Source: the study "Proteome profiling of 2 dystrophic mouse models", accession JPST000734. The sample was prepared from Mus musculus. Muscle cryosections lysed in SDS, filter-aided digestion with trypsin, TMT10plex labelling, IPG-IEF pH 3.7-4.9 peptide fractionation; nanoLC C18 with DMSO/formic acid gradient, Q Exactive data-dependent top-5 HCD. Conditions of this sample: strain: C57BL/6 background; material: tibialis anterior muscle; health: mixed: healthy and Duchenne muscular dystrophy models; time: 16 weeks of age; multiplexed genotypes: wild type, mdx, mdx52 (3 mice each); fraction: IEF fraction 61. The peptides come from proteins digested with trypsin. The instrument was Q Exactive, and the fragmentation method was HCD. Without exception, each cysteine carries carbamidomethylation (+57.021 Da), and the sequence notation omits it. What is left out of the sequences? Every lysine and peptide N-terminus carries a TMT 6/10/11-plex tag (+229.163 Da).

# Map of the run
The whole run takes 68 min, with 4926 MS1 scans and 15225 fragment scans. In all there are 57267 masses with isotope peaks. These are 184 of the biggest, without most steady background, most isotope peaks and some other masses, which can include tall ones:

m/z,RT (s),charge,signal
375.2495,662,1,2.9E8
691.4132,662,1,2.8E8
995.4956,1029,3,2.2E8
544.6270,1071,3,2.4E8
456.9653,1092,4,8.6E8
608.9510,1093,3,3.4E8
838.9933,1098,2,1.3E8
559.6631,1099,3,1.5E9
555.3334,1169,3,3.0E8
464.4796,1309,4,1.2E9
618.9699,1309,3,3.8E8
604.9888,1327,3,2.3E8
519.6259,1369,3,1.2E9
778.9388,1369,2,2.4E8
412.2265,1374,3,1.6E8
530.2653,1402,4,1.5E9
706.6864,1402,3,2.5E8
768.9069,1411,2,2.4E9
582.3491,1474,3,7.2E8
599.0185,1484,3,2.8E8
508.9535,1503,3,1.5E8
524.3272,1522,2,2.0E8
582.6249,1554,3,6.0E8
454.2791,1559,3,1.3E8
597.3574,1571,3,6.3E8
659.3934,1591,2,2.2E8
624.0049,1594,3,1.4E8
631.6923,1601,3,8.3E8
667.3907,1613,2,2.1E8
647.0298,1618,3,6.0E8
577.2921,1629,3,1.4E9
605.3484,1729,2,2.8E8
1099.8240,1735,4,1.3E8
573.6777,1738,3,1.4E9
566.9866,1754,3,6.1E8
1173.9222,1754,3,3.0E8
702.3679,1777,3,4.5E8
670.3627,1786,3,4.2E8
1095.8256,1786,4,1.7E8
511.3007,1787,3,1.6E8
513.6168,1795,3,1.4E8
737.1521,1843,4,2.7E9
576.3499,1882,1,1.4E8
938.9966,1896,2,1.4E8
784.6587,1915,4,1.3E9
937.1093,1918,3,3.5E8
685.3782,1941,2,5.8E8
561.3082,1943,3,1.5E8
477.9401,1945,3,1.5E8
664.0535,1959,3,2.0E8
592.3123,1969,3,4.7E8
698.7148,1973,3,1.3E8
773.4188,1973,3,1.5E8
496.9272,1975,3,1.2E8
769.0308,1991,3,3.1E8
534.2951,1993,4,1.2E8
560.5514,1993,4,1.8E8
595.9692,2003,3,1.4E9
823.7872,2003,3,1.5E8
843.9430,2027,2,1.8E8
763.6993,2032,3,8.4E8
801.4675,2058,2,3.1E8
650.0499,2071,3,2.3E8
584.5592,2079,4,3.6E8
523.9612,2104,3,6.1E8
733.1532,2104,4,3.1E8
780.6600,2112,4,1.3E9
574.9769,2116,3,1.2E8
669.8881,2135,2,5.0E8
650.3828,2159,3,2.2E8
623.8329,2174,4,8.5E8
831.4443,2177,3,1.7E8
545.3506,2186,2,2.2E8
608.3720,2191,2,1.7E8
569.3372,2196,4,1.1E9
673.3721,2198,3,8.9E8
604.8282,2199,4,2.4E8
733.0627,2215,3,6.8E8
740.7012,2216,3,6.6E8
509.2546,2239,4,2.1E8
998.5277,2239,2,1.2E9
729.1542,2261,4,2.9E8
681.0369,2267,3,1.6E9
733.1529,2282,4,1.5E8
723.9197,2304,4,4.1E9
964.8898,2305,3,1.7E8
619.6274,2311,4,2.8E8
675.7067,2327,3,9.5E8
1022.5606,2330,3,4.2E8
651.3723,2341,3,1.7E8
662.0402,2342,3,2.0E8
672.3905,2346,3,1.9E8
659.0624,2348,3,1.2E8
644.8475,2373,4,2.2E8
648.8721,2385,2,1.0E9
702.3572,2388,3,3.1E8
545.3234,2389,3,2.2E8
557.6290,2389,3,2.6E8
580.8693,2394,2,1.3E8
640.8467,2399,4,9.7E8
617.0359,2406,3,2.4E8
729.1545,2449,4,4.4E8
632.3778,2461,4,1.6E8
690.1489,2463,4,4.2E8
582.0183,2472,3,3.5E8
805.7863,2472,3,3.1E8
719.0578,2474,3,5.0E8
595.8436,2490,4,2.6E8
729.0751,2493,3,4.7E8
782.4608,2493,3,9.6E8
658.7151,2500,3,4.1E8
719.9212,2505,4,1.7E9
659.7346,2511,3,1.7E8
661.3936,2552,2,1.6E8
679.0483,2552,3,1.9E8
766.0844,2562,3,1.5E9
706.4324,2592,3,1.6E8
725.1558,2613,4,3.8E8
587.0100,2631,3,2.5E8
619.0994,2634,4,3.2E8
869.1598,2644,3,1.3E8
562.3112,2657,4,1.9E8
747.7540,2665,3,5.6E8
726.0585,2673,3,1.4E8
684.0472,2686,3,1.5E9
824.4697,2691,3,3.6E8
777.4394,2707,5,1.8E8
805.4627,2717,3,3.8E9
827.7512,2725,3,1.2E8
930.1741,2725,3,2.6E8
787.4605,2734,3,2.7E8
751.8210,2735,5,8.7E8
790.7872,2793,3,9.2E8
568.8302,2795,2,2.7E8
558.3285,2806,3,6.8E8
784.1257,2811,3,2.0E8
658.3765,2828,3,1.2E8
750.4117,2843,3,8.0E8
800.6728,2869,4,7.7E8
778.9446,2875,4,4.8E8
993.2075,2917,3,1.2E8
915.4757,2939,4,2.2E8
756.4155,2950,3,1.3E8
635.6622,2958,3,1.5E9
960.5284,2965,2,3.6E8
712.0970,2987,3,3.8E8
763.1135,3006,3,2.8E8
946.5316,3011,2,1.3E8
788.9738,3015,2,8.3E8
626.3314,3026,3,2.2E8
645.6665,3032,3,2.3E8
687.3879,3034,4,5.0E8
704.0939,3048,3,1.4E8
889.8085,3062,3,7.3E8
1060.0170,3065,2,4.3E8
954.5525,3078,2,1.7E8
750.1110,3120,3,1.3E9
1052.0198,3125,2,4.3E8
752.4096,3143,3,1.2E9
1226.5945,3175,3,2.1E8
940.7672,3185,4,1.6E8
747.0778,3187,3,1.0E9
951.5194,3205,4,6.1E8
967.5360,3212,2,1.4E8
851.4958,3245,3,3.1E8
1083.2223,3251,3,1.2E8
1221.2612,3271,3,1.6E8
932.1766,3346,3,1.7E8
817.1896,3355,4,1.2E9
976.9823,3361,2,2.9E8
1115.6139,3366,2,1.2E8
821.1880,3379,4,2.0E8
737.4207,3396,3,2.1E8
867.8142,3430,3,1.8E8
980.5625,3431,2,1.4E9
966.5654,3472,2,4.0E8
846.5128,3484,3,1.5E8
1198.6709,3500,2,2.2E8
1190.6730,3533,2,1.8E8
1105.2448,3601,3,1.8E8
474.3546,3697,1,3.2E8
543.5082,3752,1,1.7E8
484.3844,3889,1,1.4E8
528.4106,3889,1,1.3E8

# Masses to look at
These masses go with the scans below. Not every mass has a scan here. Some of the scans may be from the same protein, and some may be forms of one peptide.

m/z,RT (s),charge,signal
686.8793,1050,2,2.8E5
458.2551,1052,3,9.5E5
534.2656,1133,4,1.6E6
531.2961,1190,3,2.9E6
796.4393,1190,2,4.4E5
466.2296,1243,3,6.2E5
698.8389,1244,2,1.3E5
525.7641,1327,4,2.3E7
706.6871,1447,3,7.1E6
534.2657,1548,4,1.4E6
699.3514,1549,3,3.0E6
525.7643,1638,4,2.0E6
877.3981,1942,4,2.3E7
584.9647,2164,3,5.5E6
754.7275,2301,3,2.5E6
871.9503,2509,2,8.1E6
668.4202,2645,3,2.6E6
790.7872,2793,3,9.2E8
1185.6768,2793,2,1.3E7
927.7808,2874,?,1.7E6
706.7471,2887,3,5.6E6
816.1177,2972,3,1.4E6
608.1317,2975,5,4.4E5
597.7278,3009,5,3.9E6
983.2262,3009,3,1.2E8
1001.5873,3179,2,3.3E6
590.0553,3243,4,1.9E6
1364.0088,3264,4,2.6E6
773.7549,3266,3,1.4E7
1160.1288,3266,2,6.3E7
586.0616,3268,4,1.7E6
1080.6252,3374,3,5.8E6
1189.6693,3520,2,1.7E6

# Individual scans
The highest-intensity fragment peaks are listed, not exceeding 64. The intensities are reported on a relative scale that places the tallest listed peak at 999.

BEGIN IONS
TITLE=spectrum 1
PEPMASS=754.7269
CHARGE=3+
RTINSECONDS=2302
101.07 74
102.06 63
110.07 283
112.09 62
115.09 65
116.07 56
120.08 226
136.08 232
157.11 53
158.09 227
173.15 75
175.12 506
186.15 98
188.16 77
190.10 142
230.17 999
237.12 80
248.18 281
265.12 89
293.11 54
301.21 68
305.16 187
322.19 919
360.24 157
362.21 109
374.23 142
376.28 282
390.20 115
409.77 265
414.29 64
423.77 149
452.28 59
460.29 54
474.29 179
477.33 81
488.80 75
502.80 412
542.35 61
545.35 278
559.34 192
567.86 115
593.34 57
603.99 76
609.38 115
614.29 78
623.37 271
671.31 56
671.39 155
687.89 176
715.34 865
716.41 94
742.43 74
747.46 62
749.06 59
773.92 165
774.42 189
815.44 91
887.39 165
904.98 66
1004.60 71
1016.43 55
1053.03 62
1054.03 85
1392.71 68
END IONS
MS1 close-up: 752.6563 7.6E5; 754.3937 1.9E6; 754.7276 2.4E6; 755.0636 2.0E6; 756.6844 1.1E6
Best candidate: CKVTGLQEGN(deam)TYEFR with an M+1 precursor
Match probability: 0.90
Close rivals: none
Fragment ions: 101.07 (Q immonium); 102.06 (E immonium); 112.09 (R-NH3 immonium); 120.08 (F immonium); 136.08 (Y immonium); 157.11 (y1-H2O); 158.09 (y1-NH3); 175.12 (y1); 230.17 (intact tag); 237.12 (int(TY-CO)); 265.12 (int(TY)); 293.11 (int(YE)); 305.16 (y2-NH3); 322.19 (y2); 362.21 (a1); 374.23 (b2(2+)); 390.20 (b1); 423.77 (b3(2+)); 474.29 (b4(2+)); 502.80 (b5(2+)); 559.34 (b6(2+)); 614.29 (y4); 623.37 (b7(2+)); 687.89 (b8(2+)); 715.34 (y5); 716.41 (b9(2+)); 747.46 (b2); 773.92 (b10(2+)); 774.42 (b10(2+) M+1); 815.44 (b11-H2O(2+)); 887.39 (y7); 1004.60 (b5); 1016.43 (y8)

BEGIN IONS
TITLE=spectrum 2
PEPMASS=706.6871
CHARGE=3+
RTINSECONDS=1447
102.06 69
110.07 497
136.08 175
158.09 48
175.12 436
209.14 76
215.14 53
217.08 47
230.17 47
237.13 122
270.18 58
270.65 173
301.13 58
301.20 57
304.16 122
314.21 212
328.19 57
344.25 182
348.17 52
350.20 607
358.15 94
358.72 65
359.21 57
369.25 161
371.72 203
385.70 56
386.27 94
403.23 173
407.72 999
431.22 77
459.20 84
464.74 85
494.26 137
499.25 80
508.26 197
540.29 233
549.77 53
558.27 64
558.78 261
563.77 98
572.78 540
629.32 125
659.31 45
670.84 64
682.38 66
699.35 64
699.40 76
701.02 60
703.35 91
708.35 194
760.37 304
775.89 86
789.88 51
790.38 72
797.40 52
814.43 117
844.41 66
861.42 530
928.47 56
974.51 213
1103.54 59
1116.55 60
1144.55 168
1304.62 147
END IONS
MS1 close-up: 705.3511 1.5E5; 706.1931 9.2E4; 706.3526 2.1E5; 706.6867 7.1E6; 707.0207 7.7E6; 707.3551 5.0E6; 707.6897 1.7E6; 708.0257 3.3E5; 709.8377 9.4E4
Best candidate: RPTDDGGSEITGYHVER
Match probability: 0.99
Close rivals: none
Fragment ions: 102.06 (E immonium); 110.07 (H immonium); 136.08 (Y immonium); 158.09 (y1-NH3); 175.12 (y1); 209.14 (int(HV-CO)); 215.14 (int(IT)); 217.08 (int(TD)); 230.17 (intact tag); 237.13 (int(HV)); 270.65 (y4(2+)); 301.13 (int(YH)); 304.16 (y2); 350.20 (b4(2+)); 358.15 (int(GYH)); 386.27 (b1); 403.23 (y3); 407.72 (b5(2+)); 431.22 (y7(2+)); 459.20 (int(TGYH)); 464.74 (b7(2+)); 499.25 (b8-H2O(2+)); 508.26 (b8(2+)); 540.29 (y4); 563.77 (b9-H2O(2+)); 572.78 (b9(2+)); 629.32 (b10(2+)); 670.84 (b11-H2O(2+)); 682.38 (b4-NH3); 699.35 (b12-H2O(2+)); 699.40 (b4); 701.02 (precursor-NH3(3+)); 703.35 (y5); 708.35 (b12(2+)); 760.37 (y6); 789.88 (b13(2+)); 790.38 (b13(2+) M+1); 797.40 (b5-NH3); 814.43 (b5); 861.42 (y7); 928.47 (b7); 974.51 (y8); 1103.54 (y9); 1116.55 (a9); 1144.55 (b9); 1304.62 (y12)

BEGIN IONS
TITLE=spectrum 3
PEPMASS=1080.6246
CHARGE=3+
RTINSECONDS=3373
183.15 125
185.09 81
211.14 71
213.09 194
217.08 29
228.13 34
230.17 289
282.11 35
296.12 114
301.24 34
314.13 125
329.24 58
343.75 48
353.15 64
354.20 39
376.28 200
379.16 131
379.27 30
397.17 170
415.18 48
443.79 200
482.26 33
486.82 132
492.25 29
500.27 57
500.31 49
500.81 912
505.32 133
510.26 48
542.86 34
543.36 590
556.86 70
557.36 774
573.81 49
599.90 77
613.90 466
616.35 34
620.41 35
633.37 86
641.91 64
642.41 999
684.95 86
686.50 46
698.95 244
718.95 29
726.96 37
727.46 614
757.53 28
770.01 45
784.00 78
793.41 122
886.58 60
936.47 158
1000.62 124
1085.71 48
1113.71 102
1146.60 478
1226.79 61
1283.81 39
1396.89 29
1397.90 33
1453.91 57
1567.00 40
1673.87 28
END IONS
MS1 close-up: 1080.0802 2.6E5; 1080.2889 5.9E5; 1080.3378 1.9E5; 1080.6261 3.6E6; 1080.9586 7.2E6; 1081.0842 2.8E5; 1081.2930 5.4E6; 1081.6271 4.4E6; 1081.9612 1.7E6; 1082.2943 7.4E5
Best candidate: VKAENIIGLGLPDTTIPIE(me)CQEK
Match probability: 0.90
Close rivals: none
Fragment ions: 183.15 (int(LP-CO)); 185.09 (int(PD-CO)); 211.14 (int(LP)); 213.09 (int(PD)); 217.08 (int(DT)); 228.13 (int(NI)); 230.17 (intact tag); 296.12 (int(PDT-H2O)); 301.24 (a1); 314.13 (int(PDT)); 329.24 (b1); 343.75 (b2(2+)); 354.20 (int(PIE(me))); 376.28 (y1); 379.27 (b3(2+)); 415.18 (int(PDTT)); 443.79 (b4(2+)); 500.81 (b5(2+)); 505.32 (y2); 557.36 (b6(2+)); 573.81 (y7(2+)); 613.90 (b7(2+)); 616.35 (y3-NH3); 633.37 (y3); 642.41 (b8(2+)); 686.50 (b2); 698.95 (b9(2+)); 718.95 (b10-NH3(2+)); 727.46 (b10(2+)); 757.53 (b3); 784.00 (b11(2+)); 793.41 (y4); 886.58 (b4); 936.47 (y5); 1000.62 (b5); 1085.71 (a6); 1113.71 (b6); 1146.60 (y7); 1226.79 (b7); 1283.81 (b8); 1396.89 (b9); 1397.90 (b9 M+1); 1453.91 (b10); 1567.00 (b11); 1673.87 (y12)

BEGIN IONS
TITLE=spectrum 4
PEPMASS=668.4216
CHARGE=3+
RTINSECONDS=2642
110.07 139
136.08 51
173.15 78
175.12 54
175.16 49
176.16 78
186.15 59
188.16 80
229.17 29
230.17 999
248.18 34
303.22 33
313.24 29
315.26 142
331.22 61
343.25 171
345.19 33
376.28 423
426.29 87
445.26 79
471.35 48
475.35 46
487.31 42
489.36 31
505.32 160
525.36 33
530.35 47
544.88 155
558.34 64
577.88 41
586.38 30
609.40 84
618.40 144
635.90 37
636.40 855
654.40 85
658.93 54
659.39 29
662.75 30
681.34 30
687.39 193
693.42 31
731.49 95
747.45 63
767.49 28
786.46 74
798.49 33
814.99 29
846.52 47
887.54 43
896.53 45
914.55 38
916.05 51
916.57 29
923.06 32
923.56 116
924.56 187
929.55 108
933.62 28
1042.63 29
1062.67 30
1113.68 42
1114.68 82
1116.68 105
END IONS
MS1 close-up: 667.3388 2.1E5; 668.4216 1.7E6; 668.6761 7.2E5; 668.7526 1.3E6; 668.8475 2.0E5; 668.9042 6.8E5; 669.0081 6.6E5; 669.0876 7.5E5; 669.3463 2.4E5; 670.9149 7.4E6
Best candidate: TNLEVEKLLEK
Match probability: 0.90
Close rivals: none
Fragment ions: 230.17 (intact tag); 303.22 (a1); 331.22 (b1); 376.28 (y1); 445.26 (b2); 487.31 (y2-H2O); 505.32 (y2); 530.35 (a3); 544.88 (y5(2+)); 558.34 (b3); 586.38 (int(VEK)); 609.40 (y6(2+)); 618.40 (y3); 658.93 (y7(2+)); 662.75 (precursor-NH3(3+)); 687.39 (b4); 693.42 (b8(2+)); 731.49 (y4); 786.46 (b5)

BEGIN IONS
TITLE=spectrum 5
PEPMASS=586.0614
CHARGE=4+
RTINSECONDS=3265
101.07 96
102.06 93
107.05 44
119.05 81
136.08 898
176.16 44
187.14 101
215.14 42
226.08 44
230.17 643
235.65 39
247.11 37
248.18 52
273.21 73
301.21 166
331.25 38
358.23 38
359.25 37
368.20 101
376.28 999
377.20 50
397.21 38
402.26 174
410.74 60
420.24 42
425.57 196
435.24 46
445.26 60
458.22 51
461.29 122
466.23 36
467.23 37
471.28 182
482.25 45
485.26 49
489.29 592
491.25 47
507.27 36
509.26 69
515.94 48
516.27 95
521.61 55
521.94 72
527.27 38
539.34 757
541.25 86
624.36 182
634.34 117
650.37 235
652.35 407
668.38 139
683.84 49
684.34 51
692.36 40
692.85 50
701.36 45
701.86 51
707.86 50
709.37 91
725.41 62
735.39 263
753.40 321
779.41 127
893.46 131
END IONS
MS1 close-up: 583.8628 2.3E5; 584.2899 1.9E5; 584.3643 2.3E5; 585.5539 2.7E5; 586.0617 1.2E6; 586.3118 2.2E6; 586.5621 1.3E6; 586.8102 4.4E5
Best candidate: ATSYTITSLIENQEYK with a sodium ion in place of a proton (+21.982 Da) (unlocalised)
Match probability: 0.90
Close rivals: none
Fragment ions: 101.07 (Q immonium); 102.06 (E immonium); 136.08 (Y immonium); 187.14 (int(TI-CO)); 215.14 (int(TI)); 230.17 (intact tag); 273.21 (a1); 301.21 (b1); 359.25 (y1-NH3); 376.28 (y1); 402.26 (b2); 461.29 (a3); 471.28 (b3-H2O); 489.29 (b3); 539.34 (y2); 624.36 (a4); 634.34 (b4-H2O); 650.37 (y3-H2O); 652.35 (b4); 668.38 (y3); 725.41 (a5); 735.39 (b5-H2O); 753.40 (b5); 779.41 (y4-NH3); 893.46 (y5-NH3)

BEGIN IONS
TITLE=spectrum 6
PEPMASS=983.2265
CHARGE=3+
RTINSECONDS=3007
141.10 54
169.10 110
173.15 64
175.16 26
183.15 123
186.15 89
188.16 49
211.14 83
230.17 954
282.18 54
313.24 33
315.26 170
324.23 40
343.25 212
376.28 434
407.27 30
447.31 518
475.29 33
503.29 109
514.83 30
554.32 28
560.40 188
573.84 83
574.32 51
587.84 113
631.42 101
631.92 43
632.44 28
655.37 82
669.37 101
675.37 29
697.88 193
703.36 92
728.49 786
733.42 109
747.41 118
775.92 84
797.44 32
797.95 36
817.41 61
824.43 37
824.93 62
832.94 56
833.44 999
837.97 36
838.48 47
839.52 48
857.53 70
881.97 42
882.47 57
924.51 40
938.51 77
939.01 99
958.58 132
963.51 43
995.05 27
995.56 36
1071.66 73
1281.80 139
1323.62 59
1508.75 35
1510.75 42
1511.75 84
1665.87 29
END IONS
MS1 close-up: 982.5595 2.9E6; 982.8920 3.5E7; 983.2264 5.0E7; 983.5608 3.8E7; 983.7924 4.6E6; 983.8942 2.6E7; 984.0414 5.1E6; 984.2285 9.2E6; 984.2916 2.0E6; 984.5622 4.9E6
Best candidate: ICAENKYGVGDPILTEPAIAK with an M+1 precursor
Match probability: 0.99
Close rivals: none
Fragment ions: 141.10 (int(PA-CO)); 169.10 (int(PA)); 183.15 (int(PI-CO)); 211.14 (int(PI)); 230.17 (intact tag); 282.18 (int(PAI)); 315.26 (a1); 324.23 (int(PIL)); 343.25 (b1); 376.28 (y1); 447.31 (y2); 475.29 (a2); 503.29 (b2); 554.32 (int(PILTE)); 560.40 (y3); 574.32 (b3); 587.84 (b6(2+)); 669.37 (b7(2+)); 675.37 (a4); 697.88 (b8(2+)); 703.36 (b4); 728.49 (y5); 747.41 (b9(2+)); 775.92 (b10(2+)); 817.41 (b5); 824.43 (b11-H2O(2+)); 824.93 (b11-NH3(2+)); 833.44 (b11(2+)); 839.52 (y6-H2O); 857.53 (y6); 881.97 (b12(2+)); 882.47 (b12(2+) M+1); 938.51 (b13(2+)); 939.01 (b13(2+) M+1); 958.58 (y7); 995.05 (b14(2+)); 1071.66 (y8); 1281.80 (y10); 1665.87 (b11)

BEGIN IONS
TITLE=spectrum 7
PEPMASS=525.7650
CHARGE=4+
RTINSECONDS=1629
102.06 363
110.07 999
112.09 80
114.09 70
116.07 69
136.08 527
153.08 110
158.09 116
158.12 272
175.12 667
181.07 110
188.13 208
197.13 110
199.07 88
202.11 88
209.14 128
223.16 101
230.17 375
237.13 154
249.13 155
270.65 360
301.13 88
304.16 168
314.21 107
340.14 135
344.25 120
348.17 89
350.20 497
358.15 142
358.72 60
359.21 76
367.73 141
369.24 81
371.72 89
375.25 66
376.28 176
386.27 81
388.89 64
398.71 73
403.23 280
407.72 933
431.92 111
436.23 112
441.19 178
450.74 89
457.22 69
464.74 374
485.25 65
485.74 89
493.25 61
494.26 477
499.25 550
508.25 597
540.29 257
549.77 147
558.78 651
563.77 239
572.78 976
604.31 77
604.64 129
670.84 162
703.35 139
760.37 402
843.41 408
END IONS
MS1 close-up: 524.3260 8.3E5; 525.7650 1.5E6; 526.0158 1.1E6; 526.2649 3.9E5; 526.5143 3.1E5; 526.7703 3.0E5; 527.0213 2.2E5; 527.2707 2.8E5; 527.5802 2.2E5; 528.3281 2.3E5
Relative to scan 2, this peptide measures about 18.01 Da lighter. The peaks in common include scan 2's b9(2+), y1, y2, y3, y4, y4(2+), y5 and y6. Shifted by that mass: scan 2's y7 to 843.41.
Best candidate: RPTDDGGSEIT(-h2o)GYHVER
Match probability: 0.90
Close rivals: none
Fragment ions: 102.06 (E immonium); 110.07 (H immonium); 112.09 (R-NH3 immonium); 136.08 (Y immonium); 158.09 (y1-NH3); 175.12 (y1); 197.13 (int(IT(-h2o))); 209.14 (int(HV-CO)); 230.17 (intact tag); 237.13 (int(HV)); 270.65 (y4(2+)); 301.13 (int(YH)); 304.16 (y2); 350.20 (b4(2+)); 358.15 (int(GYH)); 386.27 (b1); 398.71 (b5-H2O(2+)); 403.23 (y3); 407.72 (b5(2+)); 436.23 (b6(2+)); 441.19 (int(T(-h2o)GYH)); 457.22 (int(GYHV)); 464.74 (b7(2+)); 499.25 (b8-H2O(2+)); 508.25 (b8(2+)); 540.29 (y4); 563.77 (b9-H2O(2+)); 572.78 (b9(2+)); 670.84 (b11(2+)); 703.35 (y5); 760.37 (y6); 843.41 (y7)

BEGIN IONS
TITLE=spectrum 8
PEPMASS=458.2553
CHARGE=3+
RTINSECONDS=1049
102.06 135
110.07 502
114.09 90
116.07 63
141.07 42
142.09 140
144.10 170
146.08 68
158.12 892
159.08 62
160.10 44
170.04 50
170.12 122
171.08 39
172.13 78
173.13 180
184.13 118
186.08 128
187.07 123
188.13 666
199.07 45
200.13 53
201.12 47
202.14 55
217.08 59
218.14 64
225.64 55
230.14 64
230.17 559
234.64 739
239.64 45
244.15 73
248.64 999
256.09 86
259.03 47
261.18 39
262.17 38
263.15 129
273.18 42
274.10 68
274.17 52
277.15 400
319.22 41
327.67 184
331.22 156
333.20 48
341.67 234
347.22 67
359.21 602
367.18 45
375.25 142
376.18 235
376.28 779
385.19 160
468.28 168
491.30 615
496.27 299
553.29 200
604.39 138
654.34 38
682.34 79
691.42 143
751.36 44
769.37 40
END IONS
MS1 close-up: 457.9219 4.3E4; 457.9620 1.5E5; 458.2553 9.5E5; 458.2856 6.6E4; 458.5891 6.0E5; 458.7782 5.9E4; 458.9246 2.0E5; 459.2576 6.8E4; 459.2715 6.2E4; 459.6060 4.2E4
Best candidate: EHGESLDK
Match probability: 0.99
Close rivals: none
Fragment ions: 102.06 (E immonium); 110.07 (H immonium); 159.08 (int(GE-CO)); 173.13 (int(SL-CO)); 187.07 (int(GE)); 199.07 (int(ES-H2O)); 201.12 (int(SL)); 217.08 (int(ES)); 230.17 (intact tag); 239.64 (b2-H2O(2+)); 248.64 (b2(2+)); 256.09 (int(GES-H2O)); 274.10 (int(GES)); 277.15 (b3(2+)); 331.22 (a1); 341.67 (b4(2+)); 359.21 (b1); 376.18 (b5-H2O(2+)); 376.28 (y1); 385.19 (b5(2+)); 468.28 (a2); 491.30 (y2); 496.27 (b2); 553.29 (b3); 604.39 (y3); 654.34 (a4); 682.34 (b4); 691.42 (y4); 751.36 (b5-H2O); 769.37 (b5)

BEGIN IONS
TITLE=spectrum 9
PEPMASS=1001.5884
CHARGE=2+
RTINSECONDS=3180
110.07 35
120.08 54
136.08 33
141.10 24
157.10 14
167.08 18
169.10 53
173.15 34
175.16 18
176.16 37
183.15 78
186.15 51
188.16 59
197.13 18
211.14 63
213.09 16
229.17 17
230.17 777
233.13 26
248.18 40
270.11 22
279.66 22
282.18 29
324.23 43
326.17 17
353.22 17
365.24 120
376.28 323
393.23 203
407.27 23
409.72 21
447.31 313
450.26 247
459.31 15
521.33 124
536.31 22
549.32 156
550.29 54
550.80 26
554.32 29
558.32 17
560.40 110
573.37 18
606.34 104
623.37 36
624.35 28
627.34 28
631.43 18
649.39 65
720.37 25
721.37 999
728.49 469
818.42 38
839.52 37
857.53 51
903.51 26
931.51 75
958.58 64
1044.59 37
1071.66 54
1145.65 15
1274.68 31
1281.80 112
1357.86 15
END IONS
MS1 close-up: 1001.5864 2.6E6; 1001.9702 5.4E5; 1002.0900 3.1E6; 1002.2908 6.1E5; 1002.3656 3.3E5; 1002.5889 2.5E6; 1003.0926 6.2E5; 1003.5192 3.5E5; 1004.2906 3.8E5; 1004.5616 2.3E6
Best candidate: YGVGDPILTEPAIAK
Match probability: 0.99
Close rivals: none
Fragment ions: 136.08 (Y immonium); 141.10 (int(PA-CO)); 157.10 (int(GV)); 169.10 (int(PA)); 183.15 (int(PI-CO)); 211.14 (int(PI)); 213.09 (int(DP)); 230.17 (intact tag); 270.11 (int(GDP)); 282.18 (int(PAI)); 324.23 (int(PIL)); 326.17 (int(DPI)); 353.22 (int(PAIA)); 365.24 (a1); 376.28 (y1); 393.23 (b1); 447.31 (y2); 450.26 (b2); 521.33 (a3); 549.32 (b3); 554.32 (int(PILTE)); 560.40 (y3); 606.34 (b4); 631.43 (y4); 721.37 (b5); 728.49 (y5); 818.42 (b6); 839.52 (y6-H2O); 857.53 (y6); 903.51 (a7); 931.51 (b7); 958.58 (y7); 1044.59 (b8); 1071.66 (y8); 1145.65 (b9); 1274.68 (b10); 1281.80 (y10)

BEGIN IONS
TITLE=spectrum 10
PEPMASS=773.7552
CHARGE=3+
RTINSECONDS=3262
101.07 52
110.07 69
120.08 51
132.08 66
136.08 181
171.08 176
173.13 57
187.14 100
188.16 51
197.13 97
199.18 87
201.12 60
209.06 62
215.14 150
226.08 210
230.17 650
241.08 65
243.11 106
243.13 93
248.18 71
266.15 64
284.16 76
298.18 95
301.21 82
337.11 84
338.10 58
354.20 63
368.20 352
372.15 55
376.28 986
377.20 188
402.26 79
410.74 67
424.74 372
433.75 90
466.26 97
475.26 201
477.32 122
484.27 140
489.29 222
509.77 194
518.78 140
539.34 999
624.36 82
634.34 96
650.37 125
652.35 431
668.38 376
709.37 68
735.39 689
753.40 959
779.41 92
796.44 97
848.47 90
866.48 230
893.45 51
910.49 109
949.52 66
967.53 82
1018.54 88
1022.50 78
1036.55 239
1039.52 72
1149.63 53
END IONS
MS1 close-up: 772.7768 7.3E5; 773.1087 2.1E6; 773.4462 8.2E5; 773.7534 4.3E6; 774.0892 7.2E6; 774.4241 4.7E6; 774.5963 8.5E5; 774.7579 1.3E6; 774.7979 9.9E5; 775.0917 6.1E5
Against scan 5, this peptide measures about 21.97 Da lighter. The peaks in common include scan 5's b1, b2, b3, b4, b5, y1, y2 and y3.
Best candidate: ATSYTITSLIENQEYK
Match probability: 0.99
Close rivals: none
Fragment ions: 101.07 (Q immonium); 136.08 (Y immonium); 173.13 (int(SL-CO)); 187.14 (int(TI-CO)); 197.13 (int(TI-H2O)); 201.12 (int(SL)); 215.14 (int(TI)); 230.17 (intact tag); 243.11 (int(NQ)); 243.13 (int(IE)); 301.21 (b1); 372.15 (int(ENQ)); 376.28 (y1); 402.26 (b2); 489.29 (b3); 539.34 (y2); 624.36 (a4); 634.34 (b4-H2O); 650.37 (y3-H2O); 652.35 (b4); 668.38 (y3); 735.39 (b5-H2O); 753.40 (b5); 779.41 (y4-NH3); 796.44 (y4); 848.47 (b6-H2O); 866.48 (b6); 893.45 (y5-NH3); 910.49 (y5); 949.52 (b7-H2O); 967.53 (b7); 1022.50 (y6-NH3); 1036.55 (b8-H2O); 1039.52 (y6); 1149.63 (b9-H2O)

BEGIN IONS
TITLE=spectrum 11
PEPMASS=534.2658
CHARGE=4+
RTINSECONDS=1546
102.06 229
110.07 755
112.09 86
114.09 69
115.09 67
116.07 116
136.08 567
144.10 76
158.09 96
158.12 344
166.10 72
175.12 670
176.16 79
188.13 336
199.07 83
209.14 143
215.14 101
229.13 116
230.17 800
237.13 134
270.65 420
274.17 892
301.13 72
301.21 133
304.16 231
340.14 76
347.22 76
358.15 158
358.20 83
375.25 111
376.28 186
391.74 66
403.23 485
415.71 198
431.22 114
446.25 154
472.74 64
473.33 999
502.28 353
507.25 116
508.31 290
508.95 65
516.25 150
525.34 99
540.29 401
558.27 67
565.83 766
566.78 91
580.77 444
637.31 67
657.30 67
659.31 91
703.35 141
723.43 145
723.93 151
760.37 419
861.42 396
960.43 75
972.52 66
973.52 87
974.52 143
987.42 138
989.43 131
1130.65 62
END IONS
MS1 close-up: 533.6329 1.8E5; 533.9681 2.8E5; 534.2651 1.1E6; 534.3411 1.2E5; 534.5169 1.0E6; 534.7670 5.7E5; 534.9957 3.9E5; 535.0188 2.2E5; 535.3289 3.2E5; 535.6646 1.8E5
Compared with scan 2, this peptide measures about 15.99 Da heavier. The peaks in common include that scan's y2, y3, y4, y4(2+), y5, y6, y7 and y7(2+). Moved by the same mass, divided by the ion's charge: that scan's b4(2+) to 358.20, b5(2+) to 415.71, b7(2+) to 472.74, b8(2+) to 516.25, b9(2+) to 580.77.
Best candidate: RP(ox)TDDGGSEITGYHVER
Match probability: 0.70
Close rivals: none
Fragment ions: 102.06 (E immonium); 110.07 (H immonium); 112.09 (R-NH3 immonium); 136.08 (Y immonium); 158.09 (y1-NH3); 175.12 (y1); 209.14 (int(HV-CO)); 215.14 (int(IT)); 230.17 (intact tag); 237.13 (int(HV)); 270.65 (y4(2+)); 301.13 (int(YH)); 304.16 (y2); 358.15 (int(GYH)); 358.20 (b4(2+)); 403.23 (y3); 415.71 (b5(2+)); 431.22 (y7(2+)); 472.74 (b7(2+)); 507.25 (b8-H2O(2+)); 516.25 (b8(2+)); 540.29 (y4); 580.77 (b9(2+)); 637.31 (b10(2+)); 703.35 (y5); 760.37 (y6); 861.42 (y7)

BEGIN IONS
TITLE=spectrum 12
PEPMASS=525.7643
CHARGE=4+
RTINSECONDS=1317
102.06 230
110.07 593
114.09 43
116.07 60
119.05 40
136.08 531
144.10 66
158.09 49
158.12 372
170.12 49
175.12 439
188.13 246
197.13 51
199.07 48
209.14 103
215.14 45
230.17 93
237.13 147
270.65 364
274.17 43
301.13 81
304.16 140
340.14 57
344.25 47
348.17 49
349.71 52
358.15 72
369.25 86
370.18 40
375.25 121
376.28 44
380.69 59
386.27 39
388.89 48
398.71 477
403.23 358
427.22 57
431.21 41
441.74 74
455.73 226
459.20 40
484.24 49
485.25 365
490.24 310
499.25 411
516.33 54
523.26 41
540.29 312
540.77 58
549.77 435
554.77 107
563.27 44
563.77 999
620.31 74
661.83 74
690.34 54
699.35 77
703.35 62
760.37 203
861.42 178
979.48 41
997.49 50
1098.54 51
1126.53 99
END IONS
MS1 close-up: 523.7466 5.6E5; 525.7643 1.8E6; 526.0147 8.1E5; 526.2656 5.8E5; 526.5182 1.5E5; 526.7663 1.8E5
Best candidate: RPTD(-h2o)DGGSEITGYHVER
Match probability: 0.40
Close rivals: RPTDD(-h2o)GGSEITGYHVER [0.40]; RPT(-h2o)DDGGSEITGYHVER [0.10]
Same sequence; the site is what is uncertain.
Fragment ions, taking the likeliest candidate: 102.06 (E immonium); 110.07 (H immonium); 136.08 (Y immonium); 158.09 (y1-NH3); 175.12 (y1); 197.13 (int(IT-H2O)); 199.07 (int(TD(-h2o))); 209.14 (int(HV-CO)); 215.14 (int(IT)); 230.17 (intact tag); 237.13 (int(HV)); 270.65 (y4(2+)); 301.13 (int(YH)); 304.16 (y2); 358.15 (int(GYH)); 380.69 (y6(2+)); 386.27 (b1); 398.71 (b5(2+)); 403.23 (y3); 427.22 (b6(2+)); 431.21 (y7(2+)); 455.73 (b7(2+)); 459.20 (int(TGYH)); 490.24 (b8-H2O(2+)); 499.25 (b8(2+)); 523.26 (y4-NH3); 540.29 (y4); 554.77 (b9-H2O(2+)); 563.77 (b9(2+)); 620.31 (b10(2+)); 661.83 (b11-H2O(2+)); 690.34 (b12-H2O(2+)); 699.35 (b12(2+)); 703.35 (y5); 760.37 (y6); 861.42 (y7); 979.48 (b8-H2O); 997.49 (b8); 1098.54 (a9); 1126.53 (b9)

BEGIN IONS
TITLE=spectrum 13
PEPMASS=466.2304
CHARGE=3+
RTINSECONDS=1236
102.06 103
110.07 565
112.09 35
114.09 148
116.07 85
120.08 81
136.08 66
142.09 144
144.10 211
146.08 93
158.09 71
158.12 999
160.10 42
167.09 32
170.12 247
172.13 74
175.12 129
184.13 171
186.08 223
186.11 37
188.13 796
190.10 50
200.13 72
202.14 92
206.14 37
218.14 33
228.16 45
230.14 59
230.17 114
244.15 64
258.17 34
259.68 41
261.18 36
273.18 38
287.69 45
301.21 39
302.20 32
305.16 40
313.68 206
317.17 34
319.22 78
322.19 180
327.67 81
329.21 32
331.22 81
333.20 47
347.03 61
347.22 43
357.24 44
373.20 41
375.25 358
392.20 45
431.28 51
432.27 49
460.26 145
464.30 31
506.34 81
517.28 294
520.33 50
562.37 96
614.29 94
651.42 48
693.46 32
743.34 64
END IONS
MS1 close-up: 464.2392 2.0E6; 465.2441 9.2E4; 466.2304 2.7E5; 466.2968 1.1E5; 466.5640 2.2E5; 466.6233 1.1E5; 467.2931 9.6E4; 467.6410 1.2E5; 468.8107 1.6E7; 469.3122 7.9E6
Best candidate: TEGHEYEFR
Match probability: 0.99
Close rivals: none
Fragment ions: 102.06 (E immonium); 110.07 (H immonium); 112.09 (R-NH3 immonium); 120.08 (F immonium); 136.08 (Y immonium); 158.09 (y1-NH3); 175.12 (y1); 230.17 (intact tag); 305.16 (y2-NH3); 322.19 (y2); 327.67 (b4(2+)); 331.22 (b1); 392.20 (b5(2+)); 432.27 (a2); 460.26 (b2); 517.28 (b3); 614.29 (y4); 743.34 (y5)

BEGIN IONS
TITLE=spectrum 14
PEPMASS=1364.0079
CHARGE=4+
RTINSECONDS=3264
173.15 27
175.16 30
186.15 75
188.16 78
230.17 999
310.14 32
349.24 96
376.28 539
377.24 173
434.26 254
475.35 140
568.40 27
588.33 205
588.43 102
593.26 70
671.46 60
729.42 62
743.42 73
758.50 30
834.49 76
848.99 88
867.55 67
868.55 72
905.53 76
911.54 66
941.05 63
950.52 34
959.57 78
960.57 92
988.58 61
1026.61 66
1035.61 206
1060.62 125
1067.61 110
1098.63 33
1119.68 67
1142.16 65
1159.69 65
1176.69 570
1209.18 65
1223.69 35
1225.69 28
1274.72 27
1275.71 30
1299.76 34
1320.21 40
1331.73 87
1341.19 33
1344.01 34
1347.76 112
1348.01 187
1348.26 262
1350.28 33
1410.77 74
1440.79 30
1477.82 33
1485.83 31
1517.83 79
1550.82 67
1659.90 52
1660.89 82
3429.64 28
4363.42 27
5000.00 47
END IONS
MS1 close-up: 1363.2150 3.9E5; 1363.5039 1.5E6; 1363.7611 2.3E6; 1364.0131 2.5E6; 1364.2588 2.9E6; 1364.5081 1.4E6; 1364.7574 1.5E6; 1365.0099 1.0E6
Best candidate: FGPGPPCVSKPLLAKDPFEPPDAPDKPIVEDVTSNSM(ox)LVK with an M+2 precursor
Match probability: 0.80
Close rivals: FGPGPPCVSKPLLAKDPFEPPDAPDKP(ox)IVEDVTSNSMLVK with an M+2 precursor [0.05]
Same sequence; the site is what is uncertain.
Fragment ions, taking the likeliest candidate: 230.17 (intact tag); 310.14 (int(PPD)); 349.24 (a1); 376.28 (y1); 377.24 (b1); 434.26 (b2); 475.35 (y2); 568.40 (int(KPL)); 588.33 (b4); 588.43 (y3); 593.26 (int(PPDAPD)); 671.46 (y4-CH4SO); 743.42 (b10(2+)); 758.50 (y5-CH4SO); 867.55 (int(PLLAKD)); 868.55 (int(PLLAKD) M+1); 959.57 (y7-CH4SO); 960.57 (y7-CH4SO M+1); 1035.61 (y15-CH4SO(2+)); 1060.62 (y8-CH4SO); 1067.61 (y15(2+)); 1159.69 (y9-CH4SO); 1176.69 (b16(2+)); 1209.18 (y18(2+)); 1223.69 (y9); 1225.69 (b26(3+)); 1274.72 (y10-CH4SO); 1275.71 (y10-CH4SO M+1); 1485.83 (b10); 1517.83 (b22(2+))

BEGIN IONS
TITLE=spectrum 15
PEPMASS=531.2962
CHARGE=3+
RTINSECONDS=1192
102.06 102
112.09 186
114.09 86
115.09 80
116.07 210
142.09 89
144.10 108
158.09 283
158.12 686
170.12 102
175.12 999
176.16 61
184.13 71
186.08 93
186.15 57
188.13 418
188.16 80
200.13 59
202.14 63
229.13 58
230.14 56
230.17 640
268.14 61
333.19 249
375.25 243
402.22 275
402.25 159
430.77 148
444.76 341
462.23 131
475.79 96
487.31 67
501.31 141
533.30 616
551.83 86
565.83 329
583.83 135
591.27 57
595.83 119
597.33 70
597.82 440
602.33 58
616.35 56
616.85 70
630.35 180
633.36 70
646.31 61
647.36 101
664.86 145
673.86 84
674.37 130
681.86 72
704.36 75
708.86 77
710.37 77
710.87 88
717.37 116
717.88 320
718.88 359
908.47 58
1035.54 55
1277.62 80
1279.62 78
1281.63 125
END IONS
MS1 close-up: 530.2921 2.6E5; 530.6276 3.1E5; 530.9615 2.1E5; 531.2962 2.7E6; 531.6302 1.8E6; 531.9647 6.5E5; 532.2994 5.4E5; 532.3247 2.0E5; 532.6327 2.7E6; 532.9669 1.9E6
Best candidate: GDKEIEESAR
Match probability: 0.99
Close rivals: none
Fragment ions: 102.06 (E immonium); 112.09 (R-NH3 immonium); 158.09 (y1-NH3); 175.12 (y1); 229.13 (y2-NH3); 230.17 (intact tag); 333.19 (y3); 402.22 (b2); 444.76 (b4(2+)); 462.23 (y4); 501.31 (b5(2+)); 565.83 (b6(2+)); 591.27 (y5); 595.83 (y8(2+)); 602.33 (int(DKE)); 630.35 (b7(2+)); 664.86 (b8-H2O(2+)); 673.86 (b8(2+)); 674.37 (b8(2+) M+1); 704.36 (y6)

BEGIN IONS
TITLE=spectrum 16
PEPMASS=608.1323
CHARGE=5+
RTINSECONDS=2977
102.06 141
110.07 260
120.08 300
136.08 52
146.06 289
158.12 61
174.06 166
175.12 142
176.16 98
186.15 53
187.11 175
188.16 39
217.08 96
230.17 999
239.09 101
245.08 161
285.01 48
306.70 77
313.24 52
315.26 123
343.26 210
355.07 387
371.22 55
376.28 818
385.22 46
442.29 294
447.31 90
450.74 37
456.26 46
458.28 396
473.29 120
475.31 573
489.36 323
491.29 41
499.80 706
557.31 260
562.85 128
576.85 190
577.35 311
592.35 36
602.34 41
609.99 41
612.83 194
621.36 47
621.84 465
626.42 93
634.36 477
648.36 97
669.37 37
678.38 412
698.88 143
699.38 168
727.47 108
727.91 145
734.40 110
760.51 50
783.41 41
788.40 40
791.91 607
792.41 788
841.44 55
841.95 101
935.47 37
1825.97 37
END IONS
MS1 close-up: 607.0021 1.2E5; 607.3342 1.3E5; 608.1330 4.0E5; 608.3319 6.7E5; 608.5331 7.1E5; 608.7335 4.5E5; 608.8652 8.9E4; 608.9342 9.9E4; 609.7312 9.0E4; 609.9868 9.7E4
Best candidate: IDW(kyn)FKDEADVLEDDRTHIK
Match probability: 0.90
Close rivals: none
Fragment ions: 102.06 (E immonium); 110.07 (H immonium); 120.08 (F immonium); 217.08 (int(DE-CO)); 230.17 (intact tag); 245.08 (int(DE)); 315.26 (a1); 343.26 (b1); 376.28 (y1); 442.29 (y5(2+)); 458.28 (b2); 473.29 (int(KD)); 489.36 (y2); 491.29 (y6-NH3(2+)); 499.80 (y6(2+)); 557.31 (y7(2+)); 576.85 (b5(2+)); 602.34 (int(KDE)); 612.83 (y8-H2O(2+)); 621.84 (y8(2+)); 626.42 (y3); 634.36 (b6(2+)); 648.36 (b3); 669.37 (y9-H2O(2+)); 678.38 (y9(2+)); 698.88 (b7(2+)); 699.38 (b7(2+) M+1); 727.47 (y4); 727.91 (y10(2+)); 734.40 (b8(2+)); 791.91 (b9(2+)); 792.41 (b9(2+) M+1); 841.44 (b10(2+)); 841.95 (b10(2+) M+1)

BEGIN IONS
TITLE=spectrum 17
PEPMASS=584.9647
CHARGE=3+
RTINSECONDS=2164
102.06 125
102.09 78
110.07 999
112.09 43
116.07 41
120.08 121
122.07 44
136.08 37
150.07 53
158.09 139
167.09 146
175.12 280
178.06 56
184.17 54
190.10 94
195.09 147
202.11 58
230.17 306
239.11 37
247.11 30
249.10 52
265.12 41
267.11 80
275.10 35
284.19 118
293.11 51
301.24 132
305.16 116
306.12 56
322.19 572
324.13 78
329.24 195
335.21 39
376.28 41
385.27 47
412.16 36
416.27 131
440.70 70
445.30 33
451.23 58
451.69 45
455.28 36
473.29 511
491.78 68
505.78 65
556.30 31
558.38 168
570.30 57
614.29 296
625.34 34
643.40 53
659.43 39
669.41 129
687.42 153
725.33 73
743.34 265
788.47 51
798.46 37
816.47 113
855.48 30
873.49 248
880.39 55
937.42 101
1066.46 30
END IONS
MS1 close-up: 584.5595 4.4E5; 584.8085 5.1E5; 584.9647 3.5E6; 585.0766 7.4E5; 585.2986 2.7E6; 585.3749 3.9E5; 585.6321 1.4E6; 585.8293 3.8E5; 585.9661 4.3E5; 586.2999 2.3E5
Compared with scan 13, this peptide measures about 356.20 Da heavier. Shared peaks include that scan's y1, y2, y4 and y5. Shifted by that mass, divided by the ion's charge: that scan's b1 to 687.42 (b5 here), b2 to 816.47 (b6 here), b3 to 873.49 (b7 here), b4(2+) to 505.78 (b8(2+) here), b5(2+) to 570.30 (b9(2+) here).
Best candidate: VSGLTEGHEYEFR
Match probability: 0.99
Close rivals: none
Fragment ions: 102.06 (E immonium); 110.07 (H immonium); 112.09 (R-NH3 immonium); 120.08 (F immonium); 136.08 (Y immonium); 158.09 (y1-NH3); 167.09 (int(GH-CO)); 175.12 (y1); 195.09 (int(GH)); 230.17 (intact tag); 239.11 (int(HE-CO)); 249.10 (int(HE-H2O)); 265.12 (int(EY-CO)); 267.11 (int(HE)); 275.10 (int(EY-H2O)); 293.11 (int(EY)); 301.24 (a1); 305.16 (y2-NH3); 306.12 (int(EGH-H2O)); 322.19 (y2); 324.13 (int(EGH)); 329.24 (b1); 416.27 (b2); 440.70 (y6(2+)); 445.30 (a3); 451.23 (y3); 455.28 (b3-H2O); 473.29 (b3); 505.78 (b8(2+)); 570.30 (b9(2+)); 614.29 (y4); 659.43 (a5); 669.41 (b5-H2O); 687.42 (b5); 725.33 (y5-H2O); 743.34 (y5); 788.47 (a6); 798.46 (b6-H2O); 816.47 (b6); 855.48 (b7-H2O); 873.49 (b7); 880.39 (y6); 937.42 (y7); 1066.46 (y8)

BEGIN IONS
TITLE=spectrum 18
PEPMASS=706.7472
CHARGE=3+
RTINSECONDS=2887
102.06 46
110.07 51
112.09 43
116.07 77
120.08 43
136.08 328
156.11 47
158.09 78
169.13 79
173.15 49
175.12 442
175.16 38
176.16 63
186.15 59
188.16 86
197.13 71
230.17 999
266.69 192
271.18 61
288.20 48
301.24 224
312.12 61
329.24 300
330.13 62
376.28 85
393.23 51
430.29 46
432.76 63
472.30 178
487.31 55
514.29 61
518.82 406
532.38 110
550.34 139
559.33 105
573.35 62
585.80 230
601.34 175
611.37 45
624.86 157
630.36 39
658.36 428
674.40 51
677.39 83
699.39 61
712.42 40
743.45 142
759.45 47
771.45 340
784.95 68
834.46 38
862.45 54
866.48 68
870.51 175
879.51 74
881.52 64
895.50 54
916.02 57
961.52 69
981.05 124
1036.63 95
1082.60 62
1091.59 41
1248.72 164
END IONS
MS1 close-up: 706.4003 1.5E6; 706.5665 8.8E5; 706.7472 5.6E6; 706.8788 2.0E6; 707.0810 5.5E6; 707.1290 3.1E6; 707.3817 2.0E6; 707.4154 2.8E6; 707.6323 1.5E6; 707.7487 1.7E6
Best candidate: VE(me)EGIVPDKEYVLR
Match probability: 0.90
Close rivals: none
Fragment ions: 102.06 (E immonium); 112.09 (R-NH3 immonium); 136.08 (Y immonium); 158.09 (y1-NH3); 169.13 (int(VP-CO)); 175.12 (y1); 197.13 (int(VP)); 230.17 (intact tag); 271.18 (y2-NH3); 288.20 (y2); 301.24 (a1); 312.12 (int(E(me)EG-H2O)); 329.24 (b1); 330.13 (int(E(me)EG)); 472.30 (b2); 487.31 (int(KE)); 518.82 (y6(2+)); 550.34 (y4); 573.35 (a3); 601.34 (b3); 624.86 (y8(2+)); 630.36 (a4); 658.36 (b4); 674.40 (y9(2+)); 699.39 (int(PDKE)); 743.45 (a5); 759.45 (y11(2+)); 771.45 (b5); 784.95 (b10(2+)); 862.45 (int(PDKEY)); 866.48 (b11(2+)); 870.51 (b6); 895.50 (y13(2+)); 916.02 (b12(2+)); 961.52 (int(PDKEYV)); 1036.63 (y6); 1082.60 (b8); 1248.72 (y8)

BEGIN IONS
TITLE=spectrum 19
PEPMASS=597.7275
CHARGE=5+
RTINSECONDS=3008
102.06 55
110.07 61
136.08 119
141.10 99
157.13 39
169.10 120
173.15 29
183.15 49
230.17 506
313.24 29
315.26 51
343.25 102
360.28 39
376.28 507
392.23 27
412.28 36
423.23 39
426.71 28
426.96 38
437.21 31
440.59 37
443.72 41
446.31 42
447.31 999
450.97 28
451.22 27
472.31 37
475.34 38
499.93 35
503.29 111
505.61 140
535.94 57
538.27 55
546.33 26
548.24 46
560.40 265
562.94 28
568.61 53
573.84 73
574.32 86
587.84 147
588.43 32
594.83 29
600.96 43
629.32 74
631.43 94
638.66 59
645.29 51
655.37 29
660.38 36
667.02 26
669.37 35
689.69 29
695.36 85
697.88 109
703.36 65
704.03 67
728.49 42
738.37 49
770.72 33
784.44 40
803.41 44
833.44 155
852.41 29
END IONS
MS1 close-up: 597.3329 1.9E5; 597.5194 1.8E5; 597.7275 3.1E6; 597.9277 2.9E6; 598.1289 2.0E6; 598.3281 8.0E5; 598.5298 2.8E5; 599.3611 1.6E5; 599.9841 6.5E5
Compared with scan 9, this peptide measures about 982.44 Da heavier. The peaks in common include that scan's y1, y2, y3, y4 and y5.
Best candidate: ICAENKYGVGDPILTEPAIAK with a calcium ion in place of two protons (+37.947 Da); the site is not settled
Match probability: 0.90
Close rivals: none
Fragment ions: 102.06 (E immonium); 136.08 (Y immonium); 141.10 (int(PA-CO)); 169.10 (int(PA)); 230.17 (intact tag); 315.26 (a1); 343.25 (b1); 376.28 (y1); 447.31 (y2); 472.31 (int(NK)); 503.29 (b2); 546.33 (a3); 560.40 (y3); 574.32 (b3); 587.84 (b6(2+)); 631.43 (y4); 660.38 (y10(2+)); 669.37 (b7(2+)); 697.88 (b8(2+)); 703.36 (b4); 728.49 (y5); 833.44 (b11(2+))

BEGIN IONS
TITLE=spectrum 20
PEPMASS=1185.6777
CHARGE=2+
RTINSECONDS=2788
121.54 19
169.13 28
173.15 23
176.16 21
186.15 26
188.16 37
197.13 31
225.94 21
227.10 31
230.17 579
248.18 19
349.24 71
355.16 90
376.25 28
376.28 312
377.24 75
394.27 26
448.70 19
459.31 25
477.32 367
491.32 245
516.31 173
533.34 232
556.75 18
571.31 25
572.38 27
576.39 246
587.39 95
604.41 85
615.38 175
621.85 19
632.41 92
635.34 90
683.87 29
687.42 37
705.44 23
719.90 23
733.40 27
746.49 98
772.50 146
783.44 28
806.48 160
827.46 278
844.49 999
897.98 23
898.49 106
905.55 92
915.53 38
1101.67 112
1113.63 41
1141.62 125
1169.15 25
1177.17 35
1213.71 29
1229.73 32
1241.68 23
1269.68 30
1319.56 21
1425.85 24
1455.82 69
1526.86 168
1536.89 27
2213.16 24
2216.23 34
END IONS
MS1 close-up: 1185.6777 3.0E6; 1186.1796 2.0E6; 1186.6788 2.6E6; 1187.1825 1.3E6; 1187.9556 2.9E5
Best candidate: FRVPDAPEQPVVTEVTK
Match probability: 0.99
Close rivals: none
Fragment ions: 169.13 (int(VP-CO)); 197.13 (int(VP)); 227.10 (int(PE)); 230.17 (intact tag); 349.24 (a1); 355.16 (int(PEQ)); 376.28 (y1); 377.24 (b1); 459.31 (y2-H2O); 477.32 (y2); 516.31 (b2-NH3); 533.34 (b2); 571.31 (b8(2+)); 576.39 (y3); 604.41 (a3); 632.41 (b3); 635.34 (b9(2+)); 683.87 (b10(2+)); 687.42 (y4-H2O); 705.44 (y4); 719.90 (y11-NH3(2+)); 733.40 (b11(2+)); 806.48 (y5); 827.46 (b5-NH3); 844.49 (b5); 897.98 (b14(2+)); 905.55 (y6); 915.53 (b6); 1101.67 (y8); 1113.63 (a8); 1141.62 (b8); 1177.17 (precursor-NH3(2+)); 1229.73 (y9); 1241.68 (a9); 1269.68 (b9); 1455.82 (y11); 1526.86 (y12)

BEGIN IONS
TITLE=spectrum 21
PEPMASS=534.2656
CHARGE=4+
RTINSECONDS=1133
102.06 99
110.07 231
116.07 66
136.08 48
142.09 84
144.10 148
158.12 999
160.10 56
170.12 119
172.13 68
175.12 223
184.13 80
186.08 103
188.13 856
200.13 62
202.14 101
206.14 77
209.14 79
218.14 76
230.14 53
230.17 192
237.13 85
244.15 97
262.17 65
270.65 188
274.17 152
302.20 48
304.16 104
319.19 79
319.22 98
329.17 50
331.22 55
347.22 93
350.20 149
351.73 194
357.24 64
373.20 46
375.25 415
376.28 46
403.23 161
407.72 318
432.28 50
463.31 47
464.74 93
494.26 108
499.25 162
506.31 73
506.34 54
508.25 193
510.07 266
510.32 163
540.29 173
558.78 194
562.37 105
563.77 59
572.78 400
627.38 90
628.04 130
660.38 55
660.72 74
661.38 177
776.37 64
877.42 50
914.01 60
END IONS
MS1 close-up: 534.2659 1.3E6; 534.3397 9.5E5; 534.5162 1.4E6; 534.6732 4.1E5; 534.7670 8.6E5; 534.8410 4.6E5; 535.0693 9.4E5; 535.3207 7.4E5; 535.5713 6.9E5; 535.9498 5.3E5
Best candidate: not identified

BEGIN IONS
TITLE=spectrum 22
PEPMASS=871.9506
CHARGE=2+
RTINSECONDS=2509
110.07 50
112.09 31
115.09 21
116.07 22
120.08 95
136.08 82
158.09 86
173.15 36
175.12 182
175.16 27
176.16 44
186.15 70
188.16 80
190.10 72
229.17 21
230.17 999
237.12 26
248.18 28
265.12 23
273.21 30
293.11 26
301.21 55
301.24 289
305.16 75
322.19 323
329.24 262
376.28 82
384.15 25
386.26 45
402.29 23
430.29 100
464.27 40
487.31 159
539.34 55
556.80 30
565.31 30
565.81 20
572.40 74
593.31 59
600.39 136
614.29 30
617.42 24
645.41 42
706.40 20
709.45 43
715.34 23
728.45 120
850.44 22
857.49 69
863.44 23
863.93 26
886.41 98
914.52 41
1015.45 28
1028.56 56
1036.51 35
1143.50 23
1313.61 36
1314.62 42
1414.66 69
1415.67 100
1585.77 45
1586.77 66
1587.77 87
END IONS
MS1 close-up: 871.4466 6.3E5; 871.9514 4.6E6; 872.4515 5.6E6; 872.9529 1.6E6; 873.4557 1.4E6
Best candidate: VTGLQEGNTYEFR
Match probability: 0.99
Close rivals: none
Fragment ions: 112.09 (R-NH3 immonium); 120.08 (F immonium); 136.08 (Y immonium); 158.09 (y1-NH3); 175.12 (y1); 230.17 (intact tag); 237.12 (int(TY-CO)); 265.12 (int(TY)); 293.11 (int(YE)); 301.24 (a1); 305.16 (y2-NH3); 322.19 (y2); 329.24 (b1); 402.29 (a2); 430.29 (b2); 487.31 (b3); 572.40 (a4); 600.39 (b4); 614.29 (y4); 715.34 (y5); 728.45 (b5); 857.49 (b6); 863.44 (precursor-NH3(2+)); 886.41 (y7); 914.52 (b7); 1015.45 (y8); 1028.56 (b8); 1143.50 (y9); 1313.61 (y11); 1314.62 (y11 M+1); 1414.66 (y12); 1415.67 (y12 M+1)

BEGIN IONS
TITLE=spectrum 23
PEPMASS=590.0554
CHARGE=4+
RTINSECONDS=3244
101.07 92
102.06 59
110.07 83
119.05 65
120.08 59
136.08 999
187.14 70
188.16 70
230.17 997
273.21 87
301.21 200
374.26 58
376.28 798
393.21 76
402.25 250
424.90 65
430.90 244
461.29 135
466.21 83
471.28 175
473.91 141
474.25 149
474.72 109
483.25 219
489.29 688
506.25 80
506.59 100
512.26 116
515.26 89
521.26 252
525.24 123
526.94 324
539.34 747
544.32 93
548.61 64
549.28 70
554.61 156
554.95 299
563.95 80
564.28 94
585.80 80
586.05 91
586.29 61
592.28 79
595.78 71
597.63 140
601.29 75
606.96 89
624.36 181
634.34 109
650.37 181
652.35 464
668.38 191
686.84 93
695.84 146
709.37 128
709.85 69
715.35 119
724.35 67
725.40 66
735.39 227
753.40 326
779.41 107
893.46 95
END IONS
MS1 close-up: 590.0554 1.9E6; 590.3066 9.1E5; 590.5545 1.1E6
Compared with scan 10, this peptide measures about 37.95 Da heavier. Shared peaks include scan 10's b1, b2, b3, b4, b5, y1 and y2.
Best candidate: ATSYTITSLIENQEYK with a potassium ion in place of a proton (+37.956 Da) (unlocalised)
Match probability: 0.90
Close rivals: none
Fragment ions: 101.07 (Q immonium); 102.06 (E immonium); 136.08 (Y immonium); 230.17 (intact tag); 273.21 (a1); 301.21 (b1); 374.26 (a2); 376.28 (y1); 402.25 (b2); 461.29 (a3); 466.21 (y5-NH3(2+)); 471.28 (b3-H2O); 474.72 (y5(2+)); 489.29 (b3); 539.34 (y2); 585.80 (precursor-NH3(4+)); 586.05 (precursor-NH3(4+) M+1); 595.78 (y7(2+)); 624.36 (a4); 634.34 (b4-H2O); 652.35 (b4); 686.84 (y9-H2O(2+)); 695.84 (y9(2+)); 725.40 (a5); 735.39 (b5-H2O); 753.40 (b5)

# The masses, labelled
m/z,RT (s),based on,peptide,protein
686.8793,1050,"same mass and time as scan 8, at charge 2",EHGESLDK,Ttn
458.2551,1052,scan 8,EHGESLDK,Ttn
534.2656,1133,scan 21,unknown,-
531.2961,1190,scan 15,GDKEIEESAR,Ttn
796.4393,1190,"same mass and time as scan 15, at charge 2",GDKEIEESAR,Ttn
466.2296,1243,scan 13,TEGHEYEFR,Ttn
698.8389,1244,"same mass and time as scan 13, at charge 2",TEGHEYEFR,Ttn
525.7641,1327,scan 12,RPTD(-h2o)DGGSEITGYHVER (site uncertain),Ttn
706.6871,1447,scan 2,RPTDDGGSEITGYHVER,Ttn
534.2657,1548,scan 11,RP(ox)TDDGGSEITGYHVER (uncertain),"Ttn, if the peptide is right"
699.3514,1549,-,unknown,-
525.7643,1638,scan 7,RPTDDGGSEIT(-h2o)GYHVER,Ttn
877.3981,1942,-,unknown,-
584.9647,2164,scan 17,VSGLTEGHEYEFR,Ttn
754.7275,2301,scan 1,CKVTGLQEGN(deam)TYEFR with an M+1 precursor,Ttn
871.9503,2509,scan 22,VTGLQEGNTYEFR,Ttn
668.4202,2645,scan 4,TNLEVEKLLEK,Ttn
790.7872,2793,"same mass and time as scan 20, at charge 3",FRVPDAPEQPVVTEVTK,Ttn
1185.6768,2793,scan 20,FRVPDAPEQPVVTEVTK,Ttn
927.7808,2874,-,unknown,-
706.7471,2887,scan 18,VE(me)EGIVPDKEYVLR,Ttn
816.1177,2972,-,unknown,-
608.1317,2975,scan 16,IDW(kyn)FKDEADVLEDDRTHIK,Ttn
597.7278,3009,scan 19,"ICAENKYGVGDPILTEPAIAK plus a calcium ion in place of two protons (+37.947 Da), site not determined",Ttn
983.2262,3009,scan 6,ICAENKYGVGDPILTEPAIAK with an M+1 precursor,Ttn
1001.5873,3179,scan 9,YGVGDPILTEPAIAK,Ttn
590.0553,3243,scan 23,"ATSYTITSLIENQEYK plus a potassium ion in place of a proton (+37.956 Da), site not determined",Ttn
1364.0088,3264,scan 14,FGPGPPCVSKPLLAKDPFEPPDAPDKPIVEDVTSNSM(ox)LVK with an M+2 precursor (site uncertain),Ttn
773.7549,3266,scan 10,ATSYTITSLIENQEYK,Ttn
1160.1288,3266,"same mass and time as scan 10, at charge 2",ATSYTITSLIENQEYK,Ttn
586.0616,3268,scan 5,"ATSYTITSLIENQEYK plus a sodium ion in place of a proton (+21.982 Da), site not determined",Ttn
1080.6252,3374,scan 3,VKAENIIGLGLPDTTIPIE(me)CQEK,Ttn
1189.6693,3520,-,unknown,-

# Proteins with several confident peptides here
- Scans 1, 2, 3, 4, 5, 6, 7, 8, 9, 10, 12, 13, 14, 15, 16, 17, 18, 19, 20, 22 and 23: 16 peptides of Titin (Ttn, A2ASS6). These scans cover residues 16135-16148, 16672-16711, 18639-18657, 18798-18814, 19271-19293, 21251-21271, 22383-22399, 22420-22434, 23505-23517, 23602-23617, 23686-23693, 24685-24695 and 25451-25460 of its 35213 residues. Scan 11 may belong here too.